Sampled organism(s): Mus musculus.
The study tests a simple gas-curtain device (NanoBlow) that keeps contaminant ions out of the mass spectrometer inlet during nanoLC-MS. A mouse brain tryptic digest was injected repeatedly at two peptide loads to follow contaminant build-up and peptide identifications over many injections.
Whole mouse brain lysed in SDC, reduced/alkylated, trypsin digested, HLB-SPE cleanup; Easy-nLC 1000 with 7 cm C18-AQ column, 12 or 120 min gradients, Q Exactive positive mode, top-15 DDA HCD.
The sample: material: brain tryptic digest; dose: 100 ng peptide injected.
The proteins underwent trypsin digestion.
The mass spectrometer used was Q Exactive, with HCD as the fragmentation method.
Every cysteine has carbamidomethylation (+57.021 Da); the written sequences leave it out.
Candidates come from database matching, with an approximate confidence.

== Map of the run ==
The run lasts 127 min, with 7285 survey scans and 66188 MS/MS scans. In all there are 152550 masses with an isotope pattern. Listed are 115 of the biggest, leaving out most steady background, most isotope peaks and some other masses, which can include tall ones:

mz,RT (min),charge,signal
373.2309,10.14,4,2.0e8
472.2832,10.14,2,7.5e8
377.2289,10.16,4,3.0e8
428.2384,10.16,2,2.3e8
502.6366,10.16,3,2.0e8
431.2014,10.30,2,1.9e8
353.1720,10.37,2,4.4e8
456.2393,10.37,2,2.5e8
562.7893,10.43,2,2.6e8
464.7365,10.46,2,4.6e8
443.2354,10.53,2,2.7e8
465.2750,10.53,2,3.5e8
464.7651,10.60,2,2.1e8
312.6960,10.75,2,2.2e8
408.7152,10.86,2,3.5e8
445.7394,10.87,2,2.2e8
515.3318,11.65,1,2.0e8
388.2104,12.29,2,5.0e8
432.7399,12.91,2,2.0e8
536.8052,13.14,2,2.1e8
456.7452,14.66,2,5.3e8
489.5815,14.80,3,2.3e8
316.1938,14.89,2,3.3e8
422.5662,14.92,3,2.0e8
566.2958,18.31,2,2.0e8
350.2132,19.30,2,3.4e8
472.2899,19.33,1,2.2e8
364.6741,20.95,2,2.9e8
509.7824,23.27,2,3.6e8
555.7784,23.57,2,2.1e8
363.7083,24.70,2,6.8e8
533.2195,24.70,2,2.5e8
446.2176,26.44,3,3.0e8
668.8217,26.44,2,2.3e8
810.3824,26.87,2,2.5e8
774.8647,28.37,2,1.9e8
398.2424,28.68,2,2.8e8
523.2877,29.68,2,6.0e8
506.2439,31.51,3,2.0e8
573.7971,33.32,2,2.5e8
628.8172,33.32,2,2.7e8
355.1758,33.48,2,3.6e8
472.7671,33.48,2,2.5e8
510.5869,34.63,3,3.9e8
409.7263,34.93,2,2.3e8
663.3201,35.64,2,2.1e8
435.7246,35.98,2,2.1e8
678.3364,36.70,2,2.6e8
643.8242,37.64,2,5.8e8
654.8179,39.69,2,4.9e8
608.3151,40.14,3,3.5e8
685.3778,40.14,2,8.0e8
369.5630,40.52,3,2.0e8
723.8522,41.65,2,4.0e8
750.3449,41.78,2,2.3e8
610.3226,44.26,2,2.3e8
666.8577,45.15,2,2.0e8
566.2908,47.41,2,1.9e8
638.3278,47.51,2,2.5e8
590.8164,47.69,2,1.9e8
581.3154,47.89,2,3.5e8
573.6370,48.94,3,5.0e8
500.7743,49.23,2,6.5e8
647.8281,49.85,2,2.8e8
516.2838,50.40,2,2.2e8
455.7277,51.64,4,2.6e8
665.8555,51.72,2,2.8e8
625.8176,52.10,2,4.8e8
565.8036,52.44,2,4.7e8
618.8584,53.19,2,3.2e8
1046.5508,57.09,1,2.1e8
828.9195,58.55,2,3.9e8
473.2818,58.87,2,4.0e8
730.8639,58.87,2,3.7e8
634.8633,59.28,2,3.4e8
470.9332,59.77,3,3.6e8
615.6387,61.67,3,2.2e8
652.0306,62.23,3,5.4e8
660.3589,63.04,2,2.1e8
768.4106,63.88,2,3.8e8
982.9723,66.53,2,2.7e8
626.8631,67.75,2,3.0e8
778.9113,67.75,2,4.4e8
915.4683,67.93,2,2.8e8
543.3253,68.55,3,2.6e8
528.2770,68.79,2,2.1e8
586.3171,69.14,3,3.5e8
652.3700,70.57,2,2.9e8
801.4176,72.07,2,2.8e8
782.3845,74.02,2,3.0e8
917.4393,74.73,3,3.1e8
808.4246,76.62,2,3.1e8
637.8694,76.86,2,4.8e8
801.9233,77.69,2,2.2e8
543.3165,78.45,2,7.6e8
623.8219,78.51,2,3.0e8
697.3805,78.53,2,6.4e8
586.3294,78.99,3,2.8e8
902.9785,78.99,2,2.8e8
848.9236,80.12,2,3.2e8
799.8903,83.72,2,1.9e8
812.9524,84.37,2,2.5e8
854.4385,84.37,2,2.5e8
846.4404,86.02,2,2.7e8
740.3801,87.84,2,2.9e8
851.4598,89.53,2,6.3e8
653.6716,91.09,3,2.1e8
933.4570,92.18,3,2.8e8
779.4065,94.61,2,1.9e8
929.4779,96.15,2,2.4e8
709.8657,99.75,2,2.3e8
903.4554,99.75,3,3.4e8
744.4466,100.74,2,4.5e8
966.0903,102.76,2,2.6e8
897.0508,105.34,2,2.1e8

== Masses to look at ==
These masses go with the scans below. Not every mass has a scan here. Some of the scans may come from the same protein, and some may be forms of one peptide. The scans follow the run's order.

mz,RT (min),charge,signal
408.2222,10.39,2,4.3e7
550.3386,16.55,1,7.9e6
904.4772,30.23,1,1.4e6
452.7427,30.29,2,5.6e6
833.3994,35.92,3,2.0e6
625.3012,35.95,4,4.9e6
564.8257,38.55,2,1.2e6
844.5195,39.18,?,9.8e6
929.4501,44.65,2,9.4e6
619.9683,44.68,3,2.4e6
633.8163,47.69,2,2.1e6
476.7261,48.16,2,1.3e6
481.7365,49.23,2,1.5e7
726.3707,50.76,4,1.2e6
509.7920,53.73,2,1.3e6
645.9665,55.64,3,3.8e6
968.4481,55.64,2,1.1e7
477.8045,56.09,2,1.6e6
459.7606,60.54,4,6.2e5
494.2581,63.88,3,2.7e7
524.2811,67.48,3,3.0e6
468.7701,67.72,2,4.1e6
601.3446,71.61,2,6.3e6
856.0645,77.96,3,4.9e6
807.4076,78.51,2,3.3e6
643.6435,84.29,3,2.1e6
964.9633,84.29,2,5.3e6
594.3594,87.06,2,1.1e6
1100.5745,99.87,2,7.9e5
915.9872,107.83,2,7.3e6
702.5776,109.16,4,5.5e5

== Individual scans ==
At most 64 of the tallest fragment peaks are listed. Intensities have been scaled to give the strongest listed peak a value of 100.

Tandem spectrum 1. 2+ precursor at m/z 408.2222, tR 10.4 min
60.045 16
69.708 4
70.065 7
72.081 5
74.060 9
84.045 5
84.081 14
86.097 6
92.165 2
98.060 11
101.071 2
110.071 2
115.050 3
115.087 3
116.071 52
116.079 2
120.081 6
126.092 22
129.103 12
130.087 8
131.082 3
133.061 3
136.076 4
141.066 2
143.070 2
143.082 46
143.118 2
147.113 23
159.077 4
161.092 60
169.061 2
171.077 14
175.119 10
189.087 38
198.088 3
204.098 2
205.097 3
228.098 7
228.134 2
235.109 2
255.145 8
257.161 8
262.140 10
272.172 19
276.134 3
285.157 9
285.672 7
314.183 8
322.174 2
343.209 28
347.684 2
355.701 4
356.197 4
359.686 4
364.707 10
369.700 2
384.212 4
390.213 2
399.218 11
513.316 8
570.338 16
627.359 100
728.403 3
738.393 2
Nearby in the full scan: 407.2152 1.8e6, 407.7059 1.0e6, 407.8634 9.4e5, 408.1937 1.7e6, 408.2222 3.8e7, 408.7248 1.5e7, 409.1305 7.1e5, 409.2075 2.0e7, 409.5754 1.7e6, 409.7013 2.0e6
Labelled peaks: 175.119: y1 +R | 272.172: y2 +P | 343.209: y3 +A | 513.316: y5 +LG | 257.161: y5^2 | 570.338: y6 +G | 285.672: y6^2 | 159.077: b2 +AS | 255.145: y2-NH3 | 141.066: b2-H2O | 228.098: b3-H2O | 131.082: a2 | 399.218: parent-H2O^2 | 228.134: int(GLG) | 60.045: Imm-S | 70.065: Imm-P | 86.097: Imm-L/I
Potential peptides:
1. ASSGLGAPR | highly likely
Source protein: Zinc finger CCCH type containing 7B (Zc3h7b, F8VPP8)

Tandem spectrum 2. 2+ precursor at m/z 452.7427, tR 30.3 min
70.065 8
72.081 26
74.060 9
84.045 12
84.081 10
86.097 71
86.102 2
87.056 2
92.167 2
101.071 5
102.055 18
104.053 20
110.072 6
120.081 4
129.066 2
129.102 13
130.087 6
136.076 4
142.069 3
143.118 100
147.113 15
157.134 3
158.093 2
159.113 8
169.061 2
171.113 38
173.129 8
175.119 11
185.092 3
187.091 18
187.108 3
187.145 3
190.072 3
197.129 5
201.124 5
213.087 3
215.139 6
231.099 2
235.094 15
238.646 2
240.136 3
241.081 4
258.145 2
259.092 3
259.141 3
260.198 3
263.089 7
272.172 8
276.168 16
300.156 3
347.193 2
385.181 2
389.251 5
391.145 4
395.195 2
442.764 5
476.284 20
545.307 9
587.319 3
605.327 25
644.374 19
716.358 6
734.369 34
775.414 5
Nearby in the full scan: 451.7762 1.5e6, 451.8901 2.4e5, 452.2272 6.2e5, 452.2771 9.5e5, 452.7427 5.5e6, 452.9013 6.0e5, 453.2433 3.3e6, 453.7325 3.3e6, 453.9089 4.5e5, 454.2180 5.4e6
Labelled peaks: 175.119: y1 +R | 276.168: y2 +T | 389.251: y3 +I | 476.284: y4 +S | 238.646: y4^2 | 605.327: y5 +E | 734.369: y6 +E | 171.113: b2 +GL | 300.156: b3 +E | 158.093: y1-NH3 | 259.141: y2-NH3 | 587.319: y5-H2O | 716.358: y6-H2O | 143.118: a2 | 173.129: int(SI-CO) | 187.145: int(IT-CO) | 197.129: int(IT-H2O) | 201.124: int(SI) | 215.139: int(IT) | 231.099: int(EE-CO) | 241.081: int(EE-H2O) | 259.092: int(EE) | 74.060: Imm-T | 84.045: Imm-E-H2O | 86.097: Imm-L/I | 102.055: Imm-E
Potential peptides:
1. GLEESITR | almost certain
Source protein: Paralemmin-1 (Palm, Q9Z0P4)

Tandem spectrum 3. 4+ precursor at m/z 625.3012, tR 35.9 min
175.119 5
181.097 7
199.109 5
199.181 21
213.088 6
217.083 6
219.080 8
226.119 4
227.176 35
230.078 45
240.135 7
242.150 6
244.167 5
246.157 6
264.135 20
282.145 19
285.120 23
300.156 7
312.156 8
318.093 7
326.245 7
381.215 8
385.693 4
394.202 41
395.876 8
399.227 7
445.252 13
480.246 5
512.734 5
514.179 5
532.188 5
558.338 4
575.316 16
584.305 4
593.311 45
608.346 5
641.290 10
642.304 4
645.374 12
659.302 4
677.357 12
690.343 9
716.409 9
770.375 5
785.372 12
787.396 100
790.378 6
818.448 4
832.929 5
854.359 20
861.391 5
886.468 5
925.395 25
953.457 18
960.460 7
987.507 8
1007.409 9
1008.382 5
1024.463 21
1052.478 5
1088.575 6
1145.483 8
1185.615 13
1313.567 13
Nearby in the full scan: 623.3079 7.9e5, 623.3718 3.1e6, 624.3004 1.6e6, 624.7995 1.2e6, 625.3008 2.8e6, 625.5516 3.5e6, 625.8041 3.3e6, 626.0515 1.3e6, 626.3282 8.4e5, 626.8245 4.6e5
Labelled peaks: 575.316: y5 | 690.343: y6 +D | 787.396: y7 +P | 394.202: y7^2 | 886.468: y8 +V | 987.507: y9 +T | 1185.615: y11 +PT | 593.311: y11^2 | 395.876: y11^3 | 677.357: y13^2 +PA | 832.929: y16^2 +PVD | 230.078: b3 +GGD | 1145.483: b11 | 1313.567: b13 +PA | 770.375: y7-NH3 | 584.305: y11-H2O^2 | 181.097: int(PT-H2O) | 199.109: int(PT) | 213.088: int(DP) | 217.083: int(SE) | 219.080: int(MS) | 282.145: int(PTT-H2O) | 300.156: int(PTT) | 312.156: int(PVD) | 399.227: int(PTTV) | 480.246: int(PVDPA) | 641.290: int(PDGENK)
Potential peptides:
1. GGDMSEEKPVDPAPTTVPDGENKK | highly likely
Source protein: Thioredoxin-related transmembrane protein 2 (Tmx2, Q9D710)

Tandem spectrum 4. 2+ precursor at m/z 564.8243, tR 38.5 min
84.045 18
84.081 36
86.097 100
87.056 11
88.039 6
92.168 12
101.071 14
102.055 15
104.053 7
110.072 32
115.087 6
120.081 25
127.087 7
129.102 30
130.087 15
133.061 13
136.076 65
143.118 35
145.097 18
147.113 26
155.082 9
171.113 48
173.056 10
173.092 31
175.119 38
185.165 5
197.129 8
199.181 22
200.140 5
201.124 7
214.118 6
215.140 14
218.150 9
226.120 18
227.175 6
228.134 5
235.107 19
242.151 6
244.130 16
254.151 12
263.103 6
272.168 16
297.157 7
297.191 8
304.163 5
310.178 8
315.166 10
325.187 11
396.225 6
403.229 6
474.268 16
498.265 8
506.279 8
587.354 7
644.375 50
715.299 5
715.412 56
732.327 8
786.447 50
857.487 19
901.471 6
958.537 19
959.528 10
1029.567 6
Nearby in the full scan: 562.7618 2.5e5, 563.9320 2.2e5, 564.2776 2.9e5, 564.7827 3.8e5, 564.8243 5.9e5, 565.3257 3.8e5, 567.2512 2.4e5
Labelled peaks: 175.119: y1 +R | 304.163: y2 +E | 403.229: y3 +V | 474.268: y4 +A | 587.354: y5 +L | 644.375: y6 +G | 715.412: y7 +A | 786.447: y8 +A | 857.487: y9 +A | 958.537: y10 +T | 1029.567: y11 +A | 171.113: b2 +VA | 506.279: y11-H2O^2 | 254.151: b3-H2O | 325.187: b4-H2O | 396.225: b5-H2O | 143.118: a2 | 145.097: int(AT-CO) | 155.082: int(AT-H2O) | 173.092: int(AT) | 214.118: int(AAA) | 226.120: int(ATA-H2O) | 242.151: int(AGL) | 244.130: int(ATA) | 315.166: int(ATAA) | 84.045: Imm-E-H2O | 86.097: Imm-L/I | 102.055: Imm-E
Potential peptides:
1. VATAAAGLAVER | almost certain
Source protein: Synaptotagmin-7 (Syt7, A0A498WGM0)

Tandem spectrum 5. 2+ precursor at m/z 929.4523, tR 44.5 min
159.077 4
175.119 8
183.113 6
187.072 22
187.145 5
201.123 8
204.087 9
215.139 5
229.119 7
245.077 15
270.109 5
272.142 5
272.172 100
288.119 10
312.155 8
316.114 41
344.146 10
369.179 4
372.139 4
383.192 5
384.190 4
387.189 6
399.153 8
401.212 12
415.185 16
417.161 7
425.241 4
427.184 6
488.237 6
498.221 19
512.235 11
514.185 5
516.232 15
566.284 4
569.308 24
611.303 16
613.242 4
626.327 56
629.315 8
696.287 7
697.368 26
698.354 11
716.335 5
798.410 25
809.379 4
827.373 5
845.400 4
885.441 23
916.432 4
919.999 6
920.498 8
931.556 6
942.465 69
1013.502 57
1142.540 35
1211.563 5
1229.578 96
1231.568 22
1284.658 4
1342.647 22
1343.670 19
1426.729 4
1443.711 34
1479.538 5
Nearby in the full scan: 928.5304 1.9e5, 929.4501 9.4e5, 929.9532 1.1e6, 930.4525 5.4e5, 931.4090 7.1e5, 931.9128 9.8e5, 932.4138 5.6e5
Labelled peaks: 175.119: y1 +R | 272.172: y2 +P | 401.212: y3 +E | 569.308: y5 +PA | 626.327: y6 +G | 697.368: y7 +A | 798.410: y8 +T | 885.441: y9 +S | 942.465: y10 +G | 1013.502: y11 +A | 1142.540: y12 +E | 1229.578: y13 +S | 1342.647: y14 +L | 1443.711: y15 +T | 187.072: b2 +AD | 316.114: b3 +E | 415.185: b4 +V | 516.232: b5 +T | 629.315: b6 +L | 845.400: b8 +SE | 916.432: b9 +A | 384.190: y3-NH3 | 1211.563: y13-H2O | 498.221: b5-H2O | 611.303: b6-H2O | 827.373: b8-H2O | 159.077: a2 | 288.119: a3 | 387.189: a4 | 488.237: a5 | 183.113: int(VT-H2O) | 187.145: int(TL-CO) | 201.123: int(VT) | 215.139: int(TL) | 229.119: int(EV) | 245.077: int(DE) | 344.146: int(DEV)
Potential peptides:
1. ADEVTLSEAGSTAGPAEPR | almost certain
Source protein: Paralemmin-1 (Palm, Q9Z0P4)

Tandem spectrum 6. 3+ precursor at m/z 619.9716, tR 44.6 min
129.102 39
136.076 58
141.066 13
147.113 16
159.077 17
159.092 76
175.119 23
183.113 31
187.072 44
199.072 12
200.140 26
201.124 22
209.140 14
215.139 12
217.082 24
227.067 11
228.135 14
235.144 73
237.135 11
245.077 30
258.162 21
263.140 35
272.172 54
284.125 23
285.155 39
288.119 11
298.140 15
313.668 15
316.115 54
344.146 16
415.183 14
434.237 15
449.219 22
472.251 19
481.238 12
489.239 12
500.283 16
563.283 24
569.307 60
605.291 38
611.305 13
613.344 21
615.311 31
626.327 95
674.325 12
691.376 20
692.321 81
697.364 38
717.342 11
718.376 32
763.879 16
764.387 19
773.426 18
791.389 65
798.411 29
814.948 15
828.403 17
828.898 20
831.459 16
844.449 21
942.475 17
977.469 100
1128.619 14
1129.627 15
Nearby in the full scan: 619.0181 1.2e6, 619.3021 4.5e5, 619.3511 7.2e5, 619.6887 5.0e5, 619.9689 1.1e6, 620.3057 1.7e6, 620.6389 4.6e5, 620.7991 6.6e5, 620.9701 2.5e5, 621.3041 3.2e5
Same neutral mass as scan 5, at another charge and at about the same time. The peaks in common include scan 5's b4, y1, y2, y5, y6, y7, y8 and y10.
Labelled peaks: 175.119: y1 +R | 272.172: y2 +P | 472.251: y4 +AE | 569.307: y5 +P | 285.155: y5^2 | 626.327: y6 +G | 313.668: y6^2 | 697.364: y7 +A | 798.411: y8 +T | 942.475: y10 +GS | 187.072: b2 +AD | 316.115: b3 +E | 415.183: b4 +V | 611.305: b6-H2O | 159.077: a2 | 288.119: a3 | 298.140: int(PAE) | 344.146: int(DEV)
Potential peptides:
1. ADEVTLSEAGSTAGPAEPR | almost certain
Source protein: Paralemmin-1 (Palm, Q9Z0P4)

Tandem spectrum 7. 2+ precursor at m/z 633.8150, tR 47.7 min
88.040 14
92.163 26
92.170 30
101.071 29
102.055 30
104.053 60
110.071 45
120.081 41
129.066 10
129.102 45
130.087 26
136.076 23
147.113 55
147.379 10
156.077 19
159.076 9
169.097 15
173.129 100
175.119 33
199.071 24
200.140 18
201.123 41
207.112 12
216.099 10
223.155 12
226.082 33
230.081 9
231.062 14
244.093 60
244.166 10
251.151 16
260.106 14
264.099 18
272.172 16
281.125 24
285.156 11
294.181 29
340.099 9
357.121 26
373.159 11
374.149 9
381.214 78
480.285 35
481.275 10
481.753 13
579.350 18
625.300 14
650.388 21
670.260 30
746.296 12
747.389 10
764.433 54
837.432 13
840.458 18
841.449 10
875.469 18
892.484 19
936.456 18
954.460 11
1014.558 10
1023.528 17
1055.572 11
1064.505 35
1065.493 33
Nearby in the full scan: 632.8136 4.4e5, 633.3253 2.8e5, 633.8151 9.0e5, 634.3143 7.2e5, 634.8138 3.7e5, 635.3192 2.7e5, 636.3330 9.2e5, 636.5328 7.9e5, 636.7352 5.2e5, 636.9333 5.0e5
Labelled peaks: 147.113: y1 +K | 294.181: y2 +F | 381.214: y3 +S | 480.285: y4 +V | 579.350: y5 +V | 650.388: y6 +A | 764.433: y7 +N | 892.484: y8 +Q | 1023.528: y9 +M | 244.093: b2 +EN | 129.102: y1-H2O | 130.087: y1-NH3 | 875.469: y8-NH3 | 226.082: b2-H2O | 357.121: b3-H2O | 670.260: b6-H2O | 102.055: a1 | 216.099: a2 | 625.300: parent-NH3^2 | 260.106: int(MQ) | 285.156: int(NAV) | 374.149: int(NMQ) | 101.071: Imm-Q | 104.053: Imm-M | 120.081: Imm-F
Potential peptides:
1. ENMQNAVVSFK | almost certain
Source protein: Inactive phospholipase C-like protein 2 (Plcl2, Q8K394)

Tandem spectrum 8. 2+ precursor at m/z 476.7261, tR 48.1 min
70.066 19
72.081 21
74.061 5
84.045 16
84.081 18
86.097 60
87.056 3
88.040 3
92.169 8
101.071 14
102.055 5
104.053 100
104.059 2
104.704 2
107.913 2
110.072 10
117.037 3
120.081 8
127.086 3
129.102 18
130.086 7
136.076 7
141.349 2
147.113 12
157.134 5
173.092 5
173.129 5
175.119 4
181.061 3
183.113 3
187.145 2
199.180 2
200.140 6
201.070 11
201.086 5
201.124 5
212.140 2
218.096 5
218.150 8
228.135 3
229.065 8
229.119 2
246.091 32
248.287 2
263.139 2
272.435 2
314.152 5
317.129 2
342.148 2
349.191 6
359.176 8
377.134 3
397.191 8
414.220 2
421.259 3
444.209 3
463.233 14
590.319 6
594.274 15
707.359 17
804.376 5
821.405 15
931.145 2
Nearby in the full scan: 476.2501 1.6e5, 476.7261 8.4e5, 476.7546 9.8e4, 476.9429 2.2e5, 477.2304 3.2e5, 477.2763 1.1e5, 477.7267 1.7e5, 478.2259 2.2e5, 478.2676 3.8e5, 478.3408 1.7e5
Labelled peaks: 147.113: y1 +K | 218.150: y2 +A | 349.191: y3 +M | 463.233: y4 +N | 594.274: y5 +M | 707.359: y6 +L | 821.405: y7 +N | 246.091: b2 +MN | 359.176: b3 +L | 129.102: y1-H2O | 130.086: y1-NH3 | 200.140: y2-H2O | 201.124: y2-NH3 | 804.376: y7-NH3 | 229.065: b2-NH3 | 342.148: b3-NH3 | 218.096: a2 | 228.135: int(NL) | 317.129: int(NMA) | 377.134: int(MNM) | 84.081: Imm-K-NH3 | 86.097: Imm-L/I | 87.056: Imm-N | 104.053: Imm-M
Potential peptides:
1. MNLMNMAK | almost certain
Source protein: Protein RUFY3 (Rufy3, Q9D394)

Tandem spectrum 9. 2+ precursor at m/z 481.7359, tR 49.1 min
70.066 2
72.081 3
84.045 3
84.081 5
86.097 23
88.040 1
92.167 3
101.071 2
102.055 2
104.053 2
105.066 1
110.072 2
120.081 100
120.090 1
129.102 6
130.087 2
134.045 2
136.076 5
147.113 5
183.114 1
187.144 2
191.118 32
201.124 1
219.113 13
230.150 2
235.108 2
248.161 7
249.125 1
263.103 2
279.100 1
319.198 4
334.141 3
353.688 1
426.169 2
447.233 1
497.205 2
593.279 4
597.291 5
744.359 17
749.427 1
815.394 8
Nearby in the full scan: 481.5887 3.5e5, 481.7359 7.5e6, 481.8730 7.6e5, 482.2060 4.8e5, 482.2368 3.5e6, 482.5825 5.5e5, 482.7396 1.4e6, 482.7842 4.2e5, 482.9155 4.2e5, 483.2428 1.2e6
Labelled peaks: 147.113: y1 +K | 248.161: y2 +T | 319.198: y3 +A | 597.291: y5 +DY | 744.359: y6 +F | 815.394: y7 +A | 219.113: b2 +FA | 129.102: y1-H2O | 130.087: y1-NH3 | 230.150: y2-H2O | 191.118: a2 | 235.108: int(YA) | 263.103: int(FD) | 279.100: int(DY) | 334.141: int(AFD) | 426.169: int(FDY) | 497.205: int(AFDY) | 84.081: Imm-K-NH3 | 88.040: Imm-D | 120.081: Imm-F | 136.076: Imm-Y
Potential peptides:
1. FAFDYATK | almost certain
Source protein: Isocitrate dehydrogenase [NAD] subunit, mitochondrial (Idh3b, Q91VA7)

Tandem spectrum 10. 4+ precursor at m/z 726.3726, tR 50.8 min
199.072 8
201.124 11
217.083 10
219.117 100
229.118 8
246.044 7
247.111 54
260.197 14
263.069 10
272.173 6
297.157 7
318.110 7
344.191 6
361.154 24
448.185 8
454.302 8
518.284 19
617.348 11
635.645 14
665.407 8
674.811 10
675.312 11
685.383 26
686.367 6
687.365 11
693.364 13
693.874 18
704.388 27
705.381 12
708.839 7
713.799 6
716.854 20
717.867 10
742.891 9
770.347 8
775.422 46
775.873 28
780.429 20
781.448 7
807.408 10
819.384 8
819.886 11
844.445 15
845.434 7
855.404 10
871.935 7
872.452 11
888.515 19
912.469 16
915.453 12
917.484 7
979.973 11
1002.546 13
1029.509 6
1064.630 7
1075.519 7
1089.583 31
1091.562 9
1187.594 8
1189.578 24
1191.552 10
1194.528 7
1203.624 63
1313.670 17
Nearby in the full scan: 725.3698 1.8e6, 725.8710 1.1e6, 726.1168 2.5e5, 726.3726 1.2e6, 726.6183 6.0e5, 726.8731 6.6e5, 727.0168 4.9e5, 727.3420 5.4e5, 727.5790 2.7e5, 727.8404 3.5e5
Labelled peaks: 780.429: y7 | 917.484: y8 +H | 685.383: y12^2 | 742.891: y13^2 +D | 807.408: y14^2 +E | 915.453: y16^2 +SE | 979.973: y17^2 +E | 1029.509: y18^2 +V | 844.445: b7 | 871.935: b15^2
Potential peptides:
1. KKTEEVEVESEEDPILEHPPENPVK as its M+1 isotope | highly likely
Source protein: Protein IMPACT (Impact, O55091)

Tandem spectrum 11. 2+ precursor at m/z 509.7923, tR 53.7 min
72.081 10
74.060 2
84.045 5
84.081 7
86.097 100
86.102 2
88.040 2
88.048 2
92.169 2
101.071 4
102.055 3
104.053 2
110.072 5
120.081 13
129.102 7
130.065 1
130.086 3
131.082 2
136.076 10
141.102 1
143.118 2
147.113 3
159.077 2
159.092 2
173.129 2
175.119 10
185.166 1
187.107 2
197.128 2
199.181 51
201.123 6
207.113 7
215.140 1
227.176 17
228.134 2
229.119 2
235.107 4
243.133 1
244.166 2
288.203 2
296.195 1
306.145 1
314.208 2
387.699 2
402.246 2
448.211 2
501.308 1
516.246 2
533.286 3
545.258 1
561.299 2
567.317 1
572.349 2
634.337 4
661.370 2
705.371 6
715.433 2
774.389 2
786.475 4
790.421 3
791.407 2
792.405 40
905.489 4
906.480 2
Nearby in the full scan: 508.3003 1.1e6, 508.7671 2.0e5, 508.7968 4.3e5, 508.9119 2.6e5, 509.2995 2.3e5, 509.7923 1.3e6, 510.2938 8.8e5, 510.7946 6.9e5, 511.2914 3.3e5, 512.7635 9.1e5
Labelled peaks: 175.119: y1 +R | 288.203: y2 +L | 533.286: y4 +NM | 634.337: y5 +T | 705.371: y6 +A | 792.405: y7 +S | 905.489: y8 +L | 227.176: b2 +LL | 314.208: b3 +S | 774.389: y7-H2O | 387.699: y7-H2O^2 | 296.195: b3-H2O | 199.181: a2 | 131.082: int(SA-CO) | 159.077: int(SA) | 173.129: int(LS-CO) | 201.123: int(LS) | 74.060: Imm-T | 86.097: Imm-L/I | 104.053: Imm-M
Potential peptides:
1. LLSATNMLR | almost certain
Source protein: Isocitrate dehydrogenase [NAD] subunit, mitochondrial (Idh3b, Q91VA7)

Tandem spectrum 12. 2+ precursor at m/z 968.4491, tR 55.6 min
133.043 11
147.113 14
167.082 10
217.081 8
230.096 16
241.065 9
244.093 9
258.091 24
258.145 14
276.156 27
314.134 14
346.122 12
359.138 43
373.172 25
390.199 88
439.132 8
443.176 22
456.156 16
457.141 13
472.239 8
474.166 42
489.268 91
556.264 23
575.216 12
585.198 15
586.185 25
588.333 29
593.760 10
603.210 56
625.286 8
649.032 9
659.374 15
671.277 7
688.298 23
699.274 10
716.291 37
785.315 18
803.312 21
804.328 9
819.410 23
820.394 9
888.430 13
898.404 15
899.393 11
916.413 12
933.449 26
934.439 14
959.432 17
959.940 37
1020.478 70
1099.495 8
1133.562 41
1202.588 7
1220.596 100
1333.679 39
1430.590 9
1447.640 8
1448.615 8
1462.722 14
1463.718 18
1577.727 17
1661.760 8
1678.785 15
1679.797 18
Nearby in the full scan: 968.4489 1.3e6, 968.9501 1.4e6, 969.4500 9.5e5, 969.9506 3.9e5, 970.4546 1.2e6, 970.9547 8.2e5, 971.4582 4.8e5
Labelled peaks: 147.113: y1 +K | 276.156: y2 +E | 390.199: y3 +N | 489.268: y4 +V | 588.333: y5 +V | 659.374: y6 +A | 819.410: y7 +C | 933.449: y8 +N | 1020.478: y9 +S | 1133.562: y10 +L | 1220.596: y11 +S | 1333.679: y12 +L | 1462.722: y13 +E | 1678.785: y15 +TD | 888.430: y16^2 +P | 258.091: b2 +CP | 359.138: b3 +T | 474.166: b4 +D | 603.210: b5 +E | 716.291: b6 +L | 916.413: b8 +SL | 258.145: y2-H2O | 373.172: y3-NH3 | 472.239: y4-NH3 | 1202.588: y11-H2O | 1661.760: y15-NH3 | 456.156: b4-H2O | 585.198: b5-H2O | 785.315: b7-H2O | 898.404: b8-H2O | 1430.590: b13-NH3 | 133.043: a1 | 230.096: a2 | 575.216: a5 | 688.298: a6 | 959.432: parent-H2O^2 | 959.940: parent-NH3^2 | 217.081: int(TD) | 244.093: int(NE) | 314.134: int(PTD) | 346.122: int(TDE) | 443.176: int(PTDE) | 556.264: int(PTDEL) | 1463.718: y13+i | 1679.797: y15+i
Potential peptides:
1. CPTDELSLSNCAVVNEK | almost certain
Source protein: Vesicle-fusing ATPase (Nsf, P46460)

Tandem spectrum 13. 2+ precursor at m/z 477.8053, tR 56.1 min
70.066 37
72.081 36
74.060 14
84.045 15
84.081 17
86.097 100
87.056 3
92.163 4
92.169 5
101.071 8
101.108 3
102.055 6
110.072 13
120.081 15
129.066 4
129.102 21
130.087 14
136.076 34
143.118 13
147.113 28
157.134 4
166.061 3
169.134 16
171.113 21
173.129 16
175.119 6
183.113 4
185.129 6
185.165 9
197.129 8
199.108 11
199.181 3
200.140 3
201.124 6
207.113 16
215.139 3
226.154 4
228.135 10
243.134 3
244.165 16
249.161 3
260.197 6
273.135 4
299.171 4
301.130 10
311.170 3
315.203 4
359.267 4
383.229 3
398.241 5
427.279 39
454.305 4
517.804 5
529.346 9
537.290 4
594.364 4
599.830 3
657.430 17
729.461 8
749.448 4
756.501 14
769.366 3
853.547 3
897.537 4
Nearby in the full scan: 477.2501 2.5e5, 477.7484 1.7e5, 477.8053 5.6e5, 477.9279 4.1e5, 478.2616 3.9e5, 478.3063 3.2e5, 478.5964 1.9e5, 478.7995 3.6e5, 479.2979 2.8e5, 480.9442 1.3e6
Labelled peaks: 147.113: y1 +K | 260.197: y2 +L | 359.267: y3 +V | 657.430: y6 +NLA | 756.501: y7 +V | 853.547: y8 +P | 427.279: y8^2 | 199.108: b2 +TP | 129.102: y1-H2O | 130.087: y1-NH3 | 74.060: a1 | 171.113: a2 | 157.134: int(LA-CO) | 169.134: int(PV-CO) | 185.129: int(LA) | 197.129: int(PV) | 200.140: int(NL-CO) | 228.135: int(NL) | 299.171: int(NLA) | 311.170: int(PVN) | 398.241: int(VNLA) | 594.364: int(PVNLAV) | 70.066: Imm-P | 72.081: Imm-V | 84.081: Imm-K-NH3 | 86.097: Imm-L/I | 87.056: Imm-N | 101.108: Imm-K
Potential peptides:
1. TPVNLAVLK | almost certain
Source protein: a variant or close relative of Glutamate receptor 2 (Gria2, P23819)

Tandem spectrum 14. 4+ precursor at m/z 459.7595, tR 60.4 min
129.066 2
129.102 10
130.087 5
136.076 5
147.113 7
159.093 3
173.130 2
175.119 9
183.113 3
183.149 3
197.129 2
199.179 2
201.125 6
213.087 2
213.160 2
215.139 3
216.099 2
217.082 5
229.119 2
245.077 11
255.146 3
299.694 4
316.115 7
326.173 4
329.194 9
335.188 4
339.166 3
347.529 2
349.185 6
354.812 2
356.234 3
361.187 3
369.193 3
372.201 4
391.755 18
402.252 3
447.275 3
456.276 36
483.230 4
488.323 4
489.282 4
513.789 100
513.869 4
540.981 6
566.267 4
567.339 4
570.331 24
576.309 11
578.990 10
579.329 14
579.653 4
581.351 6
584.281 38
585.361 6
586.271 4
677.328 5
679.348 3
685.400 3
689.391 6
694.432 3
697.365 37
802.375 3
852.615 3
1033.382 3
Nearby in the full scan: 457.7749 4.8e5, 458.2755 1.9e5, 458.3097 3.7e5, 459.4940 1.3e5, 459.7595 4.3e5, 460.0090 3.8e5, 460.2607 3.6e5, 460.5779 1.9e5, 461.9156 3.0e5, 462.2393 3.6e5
Labelled peaks: 175.119: y1 +R | 329.194: y3 +PG | 299.694: y5^2 +LR | 356.234: y6^2 +L | 391.755: y7^2 +A | 456.276: y8^2 +E | 513.789: y9^2 +D | 570.331: y10^2 +I | 540.981: y14^3 | 578.990: y15^3 +N | 216.099: b2 +TN | 372.201: b3 +R | 584.281: b5 +PD | 697.365: b6 +L | 349.185: b6^2 | 581.351: y5-NH3 | 694.432: y6-NH3 | 447.275: y8-H2O^2 | 566.267: b5-H2O | 679.348: b6-H2O | 201.125: int(DL-CO) | 213.087: int(PD) | 217.082: int(DE-CO) | 229.119: int(DL) | 245.077: int(DE) | 316.115: int(DEA) | 326.173: int(PDL) | 483.230: int(NRPD) | 579.329: y15^3+i
Potential peptides:
1. TNRPDLIDEALLRPGR | almost certain
Source protein: Vesicle-fusing ATPase (Nsf, P46460)

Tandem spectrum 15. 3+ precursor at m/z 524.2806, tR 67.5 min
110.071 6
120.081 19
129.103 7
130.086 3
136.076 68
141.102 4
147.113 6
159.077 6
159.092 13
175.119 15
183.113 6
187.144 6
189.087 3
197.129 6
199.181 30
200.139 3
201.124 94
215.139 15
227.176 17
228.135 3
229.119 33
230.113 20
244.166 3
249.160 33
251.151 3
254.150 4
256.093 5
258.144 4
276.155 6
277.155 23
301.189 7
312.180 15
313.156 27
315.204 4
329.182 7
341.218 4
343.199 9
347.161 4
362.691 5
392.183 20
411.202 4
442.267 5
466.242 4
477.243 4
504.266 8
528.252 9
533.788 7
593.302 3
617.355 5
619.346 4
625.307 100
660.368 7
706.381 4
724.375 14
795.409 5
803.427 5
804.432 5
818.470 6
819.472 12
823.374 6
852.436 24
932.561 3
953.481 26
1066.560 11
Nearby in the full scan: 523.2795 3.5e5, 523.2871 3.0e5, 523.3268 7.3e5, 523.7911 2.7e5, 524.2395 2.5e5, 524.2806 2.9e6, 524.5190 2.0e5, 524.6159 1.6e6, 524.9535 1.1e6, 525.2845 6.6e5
Labelled peaks: 175.119: y1 +R | 312.180: y2 +H | 528.252: y4 +SE | 625.307: y5 +P | 313.156: y5^2 | 724.375: y6 +V | 362.691: y6^2 | 795.409: y7 +A | 852.436: y8 +G | 953.481: y9 +T | 477.243: y9^2 | 1066.560: y10 +L | 533.788: y10^2 | 229.119: b2 +DL | 392.183: b3 +Y | 201.124: a2 | 159.077: int(TG) | 187.144: int(LT-CO) | 197.129: int(VP) | 199.181: int(IL-CO) | 215.139: int(LT) | 227.176: int(IL) | 228.135: int(GAV) | 230.113: int(TGA) | 249.160: int(LY-CO) | 277.155: int(LY) | 329.182: int(TGAV) | 343.199: int(LTGA) | 110.071: Imm-H | 136.076: Imm-Y
Potential peptides:
1. DLYILTGAVPSEHR | almost certain
Source protein: Endonuclease domain-containing 1 protein (Endod1, Q8C522)

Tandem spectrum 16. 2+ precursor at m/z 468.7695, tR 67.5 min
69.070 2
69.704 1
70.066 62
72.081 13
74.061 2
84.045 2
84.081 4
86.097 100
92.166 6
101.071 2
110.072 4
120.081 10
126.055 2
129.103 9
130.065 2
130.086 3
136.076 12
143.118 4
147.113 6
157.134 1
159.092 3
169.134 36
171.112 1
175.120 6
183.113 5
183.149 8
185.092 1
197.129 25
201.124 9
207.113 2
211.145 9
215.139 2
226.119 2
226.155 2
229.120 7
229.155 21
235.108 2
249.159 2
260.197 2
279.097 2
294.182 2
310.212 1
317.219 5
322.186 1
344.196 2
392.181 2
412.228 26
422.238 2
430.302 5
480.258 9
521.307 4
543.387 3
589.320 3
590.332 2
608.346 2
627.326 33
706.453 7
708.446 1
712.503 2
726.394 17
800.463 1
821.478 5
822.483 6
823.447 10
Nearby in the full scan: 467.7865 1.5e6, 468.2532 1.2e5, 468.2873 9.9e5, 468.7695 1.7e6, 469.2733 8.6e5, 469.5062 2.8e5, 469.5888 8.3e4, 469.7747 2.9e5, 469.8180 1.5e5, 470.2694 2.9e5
Labelled peaks: 175.120: y1 +R | 322.186: y2 +F | 480.258: y4 +SA | 627.326: y5 +F | 726.394: y6 +V | 823.447: y7 +P | 412.228: y7^2 | 211.145: b2 +IP | 310.212: b3 +V | 183.149: a2 | 169.134: int(PV-CO) | 197.129: int(PV) | 207.113: int(FS-CO) | 235.108: int(FS) | 344.196: int(PVF) | 70.066: Imm-P | 72.081: Imm-V | 86.097: Imm-L/I | 120.081: Imm-F
Potential peptides:
1. IPVFSAFR | almost certain
Source protein: Endonuclease domain-containing 1 protein (Endod1, Q8C522)
Further peaks fit a co-eluting peptide: LDYILGLK (2+, m/z 467.79): 147.113: y1 | 229.120: b2 | 260.197: y2 | 317.219: y3 | 392.181: b3 | 430.302: y4 | 543.387: y5 | 706.453: y6 | 821.478: y7

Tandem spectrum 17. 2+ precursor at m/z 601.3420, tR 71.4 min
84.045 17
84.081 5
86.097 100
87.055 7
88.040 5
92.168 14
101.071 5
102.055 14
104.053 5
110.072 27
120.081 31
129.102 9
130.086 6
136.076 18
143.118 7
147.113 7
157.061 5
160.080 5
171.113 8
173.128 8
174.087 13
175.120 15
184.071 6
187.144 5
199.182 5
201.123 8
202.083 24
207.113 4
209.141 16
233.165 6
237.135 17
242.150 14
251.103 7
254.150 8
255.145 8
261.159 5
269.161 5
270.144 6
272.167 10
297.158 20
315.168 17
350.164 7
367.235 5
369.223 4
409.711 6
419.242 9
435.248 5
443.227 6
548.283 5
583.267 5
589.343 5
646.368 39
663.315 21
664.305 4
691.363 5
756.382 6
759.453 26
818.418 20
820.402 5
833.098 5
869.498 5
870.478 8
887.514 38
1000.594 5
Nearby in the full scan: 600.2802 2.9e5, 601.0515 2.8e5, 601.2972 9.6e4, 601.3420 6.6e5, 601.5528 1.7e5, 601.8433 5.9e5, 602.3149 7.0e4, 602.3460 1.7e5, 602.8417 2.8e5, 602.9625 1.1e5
Labelled peaks: 175.120: y1 +R | 419.242: y3 +FP | 589.343: y5 +GL | 646.368: y6 +G | 759.453: y7 +I | 887.514: y8 +Q | 1000.594: y9 +I | 202.083: b2 +NS | 315.168: b3 +I | 443.227: b4 +Q | 255.145: y2-NH3 | 870.478: y8-NH3 | 184.071: b2-H2O | 297.158: b3-H2O | 87.055: a1 | 174.087: a2 | 143.118: int(IG-CO) | 171.113: int(IG) | 173.128: int(SI-CO) | 201.123: int(SI) | 233.165: int(LF-CO) | 242.150: int(IQ) | 261.159: int(LF) | 84.045: Imm-Q-NH3 | 86.097: Imm-L/I | 101.071: Imm-Q | 120.081: Imm-F
Potential peptides:
1. NSIQIGGLFPR | almost certain
Source protein: Glutamate receptor 2 (Gria2, P23819)

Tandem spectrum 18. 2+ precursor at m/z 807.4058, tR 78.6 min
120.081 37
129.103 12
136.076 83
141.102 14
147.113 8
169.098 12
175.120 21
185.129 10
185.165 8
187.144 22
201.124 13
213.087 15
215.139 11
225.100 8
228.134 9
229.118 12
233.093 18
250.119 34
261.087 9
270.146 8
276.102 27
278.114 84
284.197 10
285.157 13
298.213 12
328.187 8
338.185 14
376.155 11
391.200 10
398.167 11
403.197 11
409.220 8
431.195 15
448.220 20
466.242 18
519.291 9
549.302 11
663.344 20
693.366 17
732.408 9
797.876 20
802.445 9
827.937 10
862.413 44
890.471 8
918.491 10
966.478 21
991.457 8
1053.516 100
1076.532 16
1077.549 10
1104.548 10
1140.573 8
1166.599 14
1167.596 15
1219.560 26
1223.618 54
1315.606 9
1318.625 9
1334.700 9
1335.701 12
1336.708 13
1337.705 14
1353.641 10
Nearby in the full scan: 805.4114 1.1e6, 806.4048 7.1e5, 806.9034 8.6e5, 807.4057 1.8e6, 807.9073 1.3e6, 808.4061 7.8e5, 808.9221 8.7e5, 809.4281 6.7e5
Labelled peaks: 175.120: y1 +R | 338.185: y2 +Y | 409.220: y3 +A | 466.242: y4 +G | 693.366: y6 +NL | 966.478: y8 +CI | 1053.516: y9 +S | 1166.599: y10 +I | 1223.618: y11 +G | 1336.708: y12 +L | 278.114: b2 +YN | 391.200: b3 +L | 448.220: b4 +G | 261.087: b2-NH3 | 431.195: b4-NH3 | 250.119: a2 | 201.124: int(IS) | 228.134: int(NL) | 284.197: int(LGI) | 285.157: int(NLG) | 136.076: Imm-Y | 1167.596: y10+i | 1337.705: y12+i
Potential peptides:
1. YNLGISCINLGAYR | almost certain
Source protein: PEX5-related protein (Pex5l, Q8C437)

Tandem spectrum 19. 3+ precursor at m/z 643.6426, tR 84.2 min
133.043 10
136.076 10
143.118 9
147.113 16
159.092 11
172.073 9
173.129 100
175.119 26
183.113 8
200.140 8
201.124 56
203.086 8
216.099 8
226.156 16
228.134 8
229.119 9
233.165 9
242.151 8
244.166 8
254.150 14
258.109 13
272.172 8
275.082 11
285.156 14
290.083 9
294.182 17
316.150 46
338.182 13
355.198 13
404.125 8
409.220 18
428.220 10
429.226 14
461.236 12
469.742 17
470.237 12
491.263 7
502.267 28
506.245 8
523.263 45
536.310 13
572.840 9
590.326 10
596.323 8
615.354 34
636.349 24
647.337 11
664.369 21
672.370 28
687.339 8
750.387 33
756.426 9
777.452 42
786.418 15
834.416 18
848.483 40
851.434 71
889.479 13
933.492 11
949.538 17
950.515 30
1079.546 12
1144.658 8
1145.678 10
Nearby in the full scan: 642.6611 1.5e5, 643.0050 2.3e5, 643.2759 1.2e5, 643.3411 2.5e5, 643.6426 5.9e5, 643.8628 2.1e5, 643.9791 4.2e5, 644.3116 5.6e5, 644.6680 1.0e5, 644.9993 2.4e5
Labelled peaks: 175.119: y1 +R | 338.182: y2 +Y | 409.220: y3 +A | 523.263: y4 +N | 636.349: y5 +L | 750.387: y6 +N | 851.434: y7 +T | 950.515: y8 +V | 1079.546: y9 +E | 201.124: b2 +SL | 316.150: b3 +D | 834.416: y7-NH3 | 933.492: y8-NH3 | 183.113: b2-H2O | 173.129: a2 | 200.140: int(NL-CO) | 216.099: int(TN) | 228.134: int(NL) | 229.119: int(LD) | 275.082: int(NC) | 290.083: int(CE) | 404.125: int(NCE) | 133.043: Imm-C(cam) | 136.076: Imm-Y
Potential peptides:
1. SLDLFNCEVTNLNAYR | almost certain
Source protein: Acidic leucine-rich nuclear phosphoprotein 32 family member A (Anp32a, O35381)

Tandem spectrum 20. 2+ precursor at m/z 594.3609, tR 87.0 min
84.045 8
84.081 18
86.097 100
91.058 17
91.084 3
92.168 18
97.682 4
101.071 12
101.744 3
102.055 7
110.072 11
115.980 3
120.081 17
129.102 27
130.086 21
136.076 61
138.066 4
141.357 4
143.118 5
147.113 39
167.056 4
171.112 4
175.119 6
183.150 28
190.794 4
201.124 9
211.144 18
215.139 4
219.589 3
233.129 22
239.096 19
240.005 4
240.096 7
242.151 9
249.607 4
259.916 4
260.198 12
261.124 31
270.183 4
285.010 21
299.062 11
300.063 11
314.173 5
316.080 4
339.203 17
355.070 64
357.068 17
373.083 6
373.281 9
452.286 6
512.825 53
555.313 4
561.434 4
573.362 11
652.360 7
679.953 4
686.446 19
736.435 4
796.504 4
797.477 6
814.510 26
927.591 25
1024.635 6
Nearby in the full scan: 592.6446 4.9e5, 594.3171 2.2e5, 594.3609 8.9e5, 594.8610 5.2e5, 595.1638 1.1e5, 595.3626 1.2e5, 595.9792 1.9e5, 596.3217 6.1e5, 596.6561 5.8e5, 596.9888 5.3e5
Labelled peaks: 147.113: y1 +K | 260.198: y2 +L | 373.281: y3 +L | 573.362: y5 +AE | 686.446: y6 +L | 814.510: y7 +Q | 927.591: y8 +L | 1024.635: y9 +P | 512.825: y9^2 | 261.124: b2 +YP | 129.102: y1-H2O | 130.086: y1-NH3 | 797.477: y7-NH3 | 233.129: a2 | 183.150: int(PL-CO) | 211.144: int(PL) | 242.151: int(LQ) | 314.173: int(LAE) | 339.203: int(PLQ) | 452.286: int(PLQL) | 84.045: Imm-E-H2O | 84.081: Imm-K-NH3 | 86.097: Imm-L/I | 101.071: Imm-Q | 102.055: Imm-E | 136.076: Imm-Y
Potential peptides:
1. YPLQLAELLK | almost certain
Source protein: Rho guanine nucleotide exchange factor 9 (Arhgef9, Q3UTH8) (or a close relative)

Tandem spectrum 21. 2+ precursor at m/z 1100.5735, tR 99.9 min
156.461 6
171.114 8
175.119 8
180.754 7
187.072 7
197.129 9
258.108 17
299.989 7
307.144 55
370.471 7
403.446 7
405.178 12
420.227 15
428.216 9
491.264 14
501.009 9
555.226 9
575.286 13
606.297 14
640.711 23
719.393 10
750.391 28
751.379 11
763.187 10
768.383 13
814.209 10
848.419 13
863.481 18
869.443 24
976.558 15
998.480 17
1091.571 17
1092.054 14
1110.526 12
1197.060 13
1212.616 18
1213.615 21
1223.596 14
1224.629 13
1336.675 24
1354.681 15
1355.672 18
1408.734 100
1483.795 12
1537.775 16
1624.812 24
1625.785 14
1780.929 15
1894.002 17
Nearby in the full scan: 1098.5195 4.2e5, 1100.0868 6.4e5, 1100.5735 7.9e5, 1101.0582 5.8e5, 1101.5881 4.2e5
Labelled peaks: 307.144: y2 +CK | 420.227: y3 +I | 491.264: y4 +A | 606.297: y5 +D | 848.419: y7 +EI | 1110.526: y9 +FD | 1223.596: y10 +I | 1336.675: y11 +I | 171.114: b2 +LG | 750.391: b8 | 863.481: b9 +I | 976.558: b10 +I | 1091.571: parent-NH3^2
Potential peptides:
1. LGANSGLHIIIFDEIDAICK as its M+1 isotope | highly likely
Source protein: Vesicle-fusing ATPase (Nsf, P46460)

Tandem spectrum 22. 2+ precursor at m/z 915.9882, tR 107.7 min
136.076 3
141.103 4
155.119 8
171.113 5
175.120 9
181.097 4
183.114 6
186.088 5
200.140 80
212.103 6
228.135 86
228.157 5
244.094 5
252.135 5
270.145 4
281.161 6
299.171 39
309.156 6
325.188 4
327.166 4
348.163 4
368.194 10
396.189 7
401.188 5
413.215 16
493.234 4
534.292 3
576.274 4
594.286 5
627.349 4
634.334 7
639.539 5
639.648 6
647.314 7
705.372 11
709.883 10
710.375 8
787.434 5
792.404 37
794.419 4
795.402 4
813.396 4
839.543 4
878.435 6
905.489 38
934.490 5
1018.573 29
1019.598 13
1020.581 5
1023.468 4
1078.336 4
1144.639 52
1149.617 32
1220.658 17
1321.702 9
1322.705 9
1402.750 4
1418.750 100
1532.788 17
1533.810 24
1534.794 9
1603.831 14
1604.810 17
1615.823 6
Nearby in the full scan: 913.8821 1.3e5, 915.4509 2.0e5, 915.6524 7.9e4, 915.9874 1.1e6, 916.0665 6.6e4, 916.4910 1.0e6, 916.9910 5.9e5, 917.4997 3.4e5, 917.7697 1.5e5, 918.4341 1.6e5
Relative to scan 11, the neutral mass is about 812.39 Da heavier. Recurring here: that scan's y1, y5, y6, y7 and y8.
Labelled peaks: 175.120: y1 +R | 634.334: y5 | 705.372: y6 +A | 792.404: y7 +S | 905.489: y8 +L | 1018.573: y9 +L | 1149.617: y10 +M | 1220.658: y11 +A | 1321.702: y12 +T | 1418.750: y13 +P | 709.883: y13^2 | 1532.788: y14 +N | 1603.831: y15 +A | 228.135: b2 +NI | 299.171: b3 +A | 413.215: b4 +N | 813.396: b8 | 281.161: b3-H2O | 396.189: b4-NH3 | 594.286: b6-NH3 | 200.140: a2 | 186.088: int(AN) | 212.103: int(NP) | 252.135: int(PTA-H2O) | 270.145: int(PTA) | 401.188: int(PTAM) | 1322.705: y12+i
Potential peptides:
1. NIANPTAMLLSATNMLR | almost certain
Source protein: Isocitrate dehydrogenase [NAD] subunit, mitochondrial (Idh3b, Q91VA7)

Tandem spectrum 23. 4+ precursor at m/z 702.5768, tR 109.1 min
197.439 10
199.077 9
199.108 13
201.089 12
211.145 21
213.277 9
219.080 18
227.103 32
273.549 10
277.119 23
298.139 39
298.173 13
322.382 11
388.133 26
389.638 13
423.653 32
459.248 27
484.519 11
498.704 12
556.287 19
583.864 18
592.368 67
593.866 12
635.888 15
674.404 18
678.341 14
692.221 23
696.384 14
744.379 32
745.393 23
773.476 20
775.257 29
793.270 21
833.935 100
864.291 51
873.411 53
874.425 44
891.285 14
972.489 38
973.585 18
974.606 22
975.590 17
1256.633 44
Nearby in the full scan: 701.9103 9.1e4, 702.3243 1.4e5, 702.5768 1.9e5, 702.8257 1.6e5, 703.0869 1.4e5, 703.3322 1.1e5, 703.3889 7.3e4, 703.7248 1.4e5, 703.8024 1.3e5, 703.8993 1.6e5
Labelled peaks: none
Potential peptides: not identified

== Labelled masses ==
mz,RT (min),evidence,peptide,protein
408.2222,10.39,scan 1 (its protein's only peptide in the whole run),ASSGLGAPR,Zc3h7b (rests on one peptide)
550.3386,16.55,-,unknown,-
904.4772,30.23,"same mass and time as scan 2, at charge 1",GLEESITR,Palm
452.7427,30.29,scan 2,GLEESITR,Palm
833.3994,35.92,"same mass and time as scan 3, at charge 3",GGDMSEEKPVDPAPTTVPDGENKK,Tmx2
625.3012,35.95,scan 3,GGDMSEEKPVDPAPTTVPDGENKK,Tmx2
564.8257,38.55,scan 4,VATAAAGLAVER,Syt7
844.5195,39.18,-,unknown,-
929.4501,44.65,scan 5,ADEVTLSEAGSTAGPAEPR,Palm
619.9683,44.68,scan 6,ADEVTLSEAGSTAGPAEPR,Palm
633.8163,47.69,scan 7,ENMQNAVVSFK,Plcl2
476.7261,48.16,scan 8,MNLMNMAK,Rufy3
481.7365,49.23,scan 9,FAFDYATK,Idh3b
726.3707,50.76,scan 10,KKTEEVEVESEEDPILEHPPENPVK as its M+1 isotope,Impact
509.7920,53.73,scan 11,LLSATNMLR,Idh3b
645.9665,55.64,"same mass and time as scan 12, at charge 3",CPTDELSLSNCAVVNEK,Nsf
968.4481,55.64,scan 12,CPTDELSLSNCAVVNEK,Nsf
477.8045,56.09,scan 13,TPVNLAVLK,a variant or close relative of Gria2
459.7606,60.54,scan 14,TNRPDLIDEALLRPGR,Nsf
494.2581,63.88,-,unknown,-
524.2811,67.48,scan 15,DLYILTGAVPSEHR,Endod1
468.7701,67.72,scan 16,IPVFSAFR,Endod1
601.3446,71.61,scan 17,NSIQIGGLFPR,Gria2
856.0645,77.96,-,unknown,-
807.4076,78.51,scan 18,YNLGISCINLGAYR,Pex5l
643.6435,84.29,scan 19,SLDLFNCEVTNLNAYR,Anp32a
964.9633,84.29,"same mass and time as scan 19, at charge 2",SLDLFNCEVTNLNAYR,Anp32a
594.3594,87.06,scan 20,YPLQLAELLK,Arhgef9 (or a close relative)
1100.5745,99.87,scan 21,LGANSGLHIIIFDEIDAICK as its M+1 isotope,Nsf
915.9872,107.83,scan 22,NIANPTAMLLSATNMLR,Idh3b
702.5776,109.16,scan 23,unknown,-

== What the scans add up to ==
- Scans 2, 5 and 6: 2 peptides of Paralemmin-1 (Palm, Q9Z0P4). These scans cover residues 83-90 and 238-256 of its 383 residues.
- Scans 9, 11 and 22: 3 peptides of Isocitrate dehydrogenase [NAD] subunit, mitochondrial (Idh3b, Q91VA7). These scans cover residues 199-206 and 317-333 of its 384 residues.
- Scans 12, 14 and 21: 3 peptides of Vesicle-fusing ATPase (Nsf, P46460). These scans cover residues 11-27, 316-335 and 373-388 of its 744 residues.
- Scans 13 and 17: 2 peptides of Glutamate receptor 2 (Gria2, P23819) or of its close relatives.
- Scans 15 and 16: 2 peptides of Endonuclease domain-containing 1 protein (Endod1, Q8C522). These scans cover residues 75-82 and 195-208 of its 501 residues.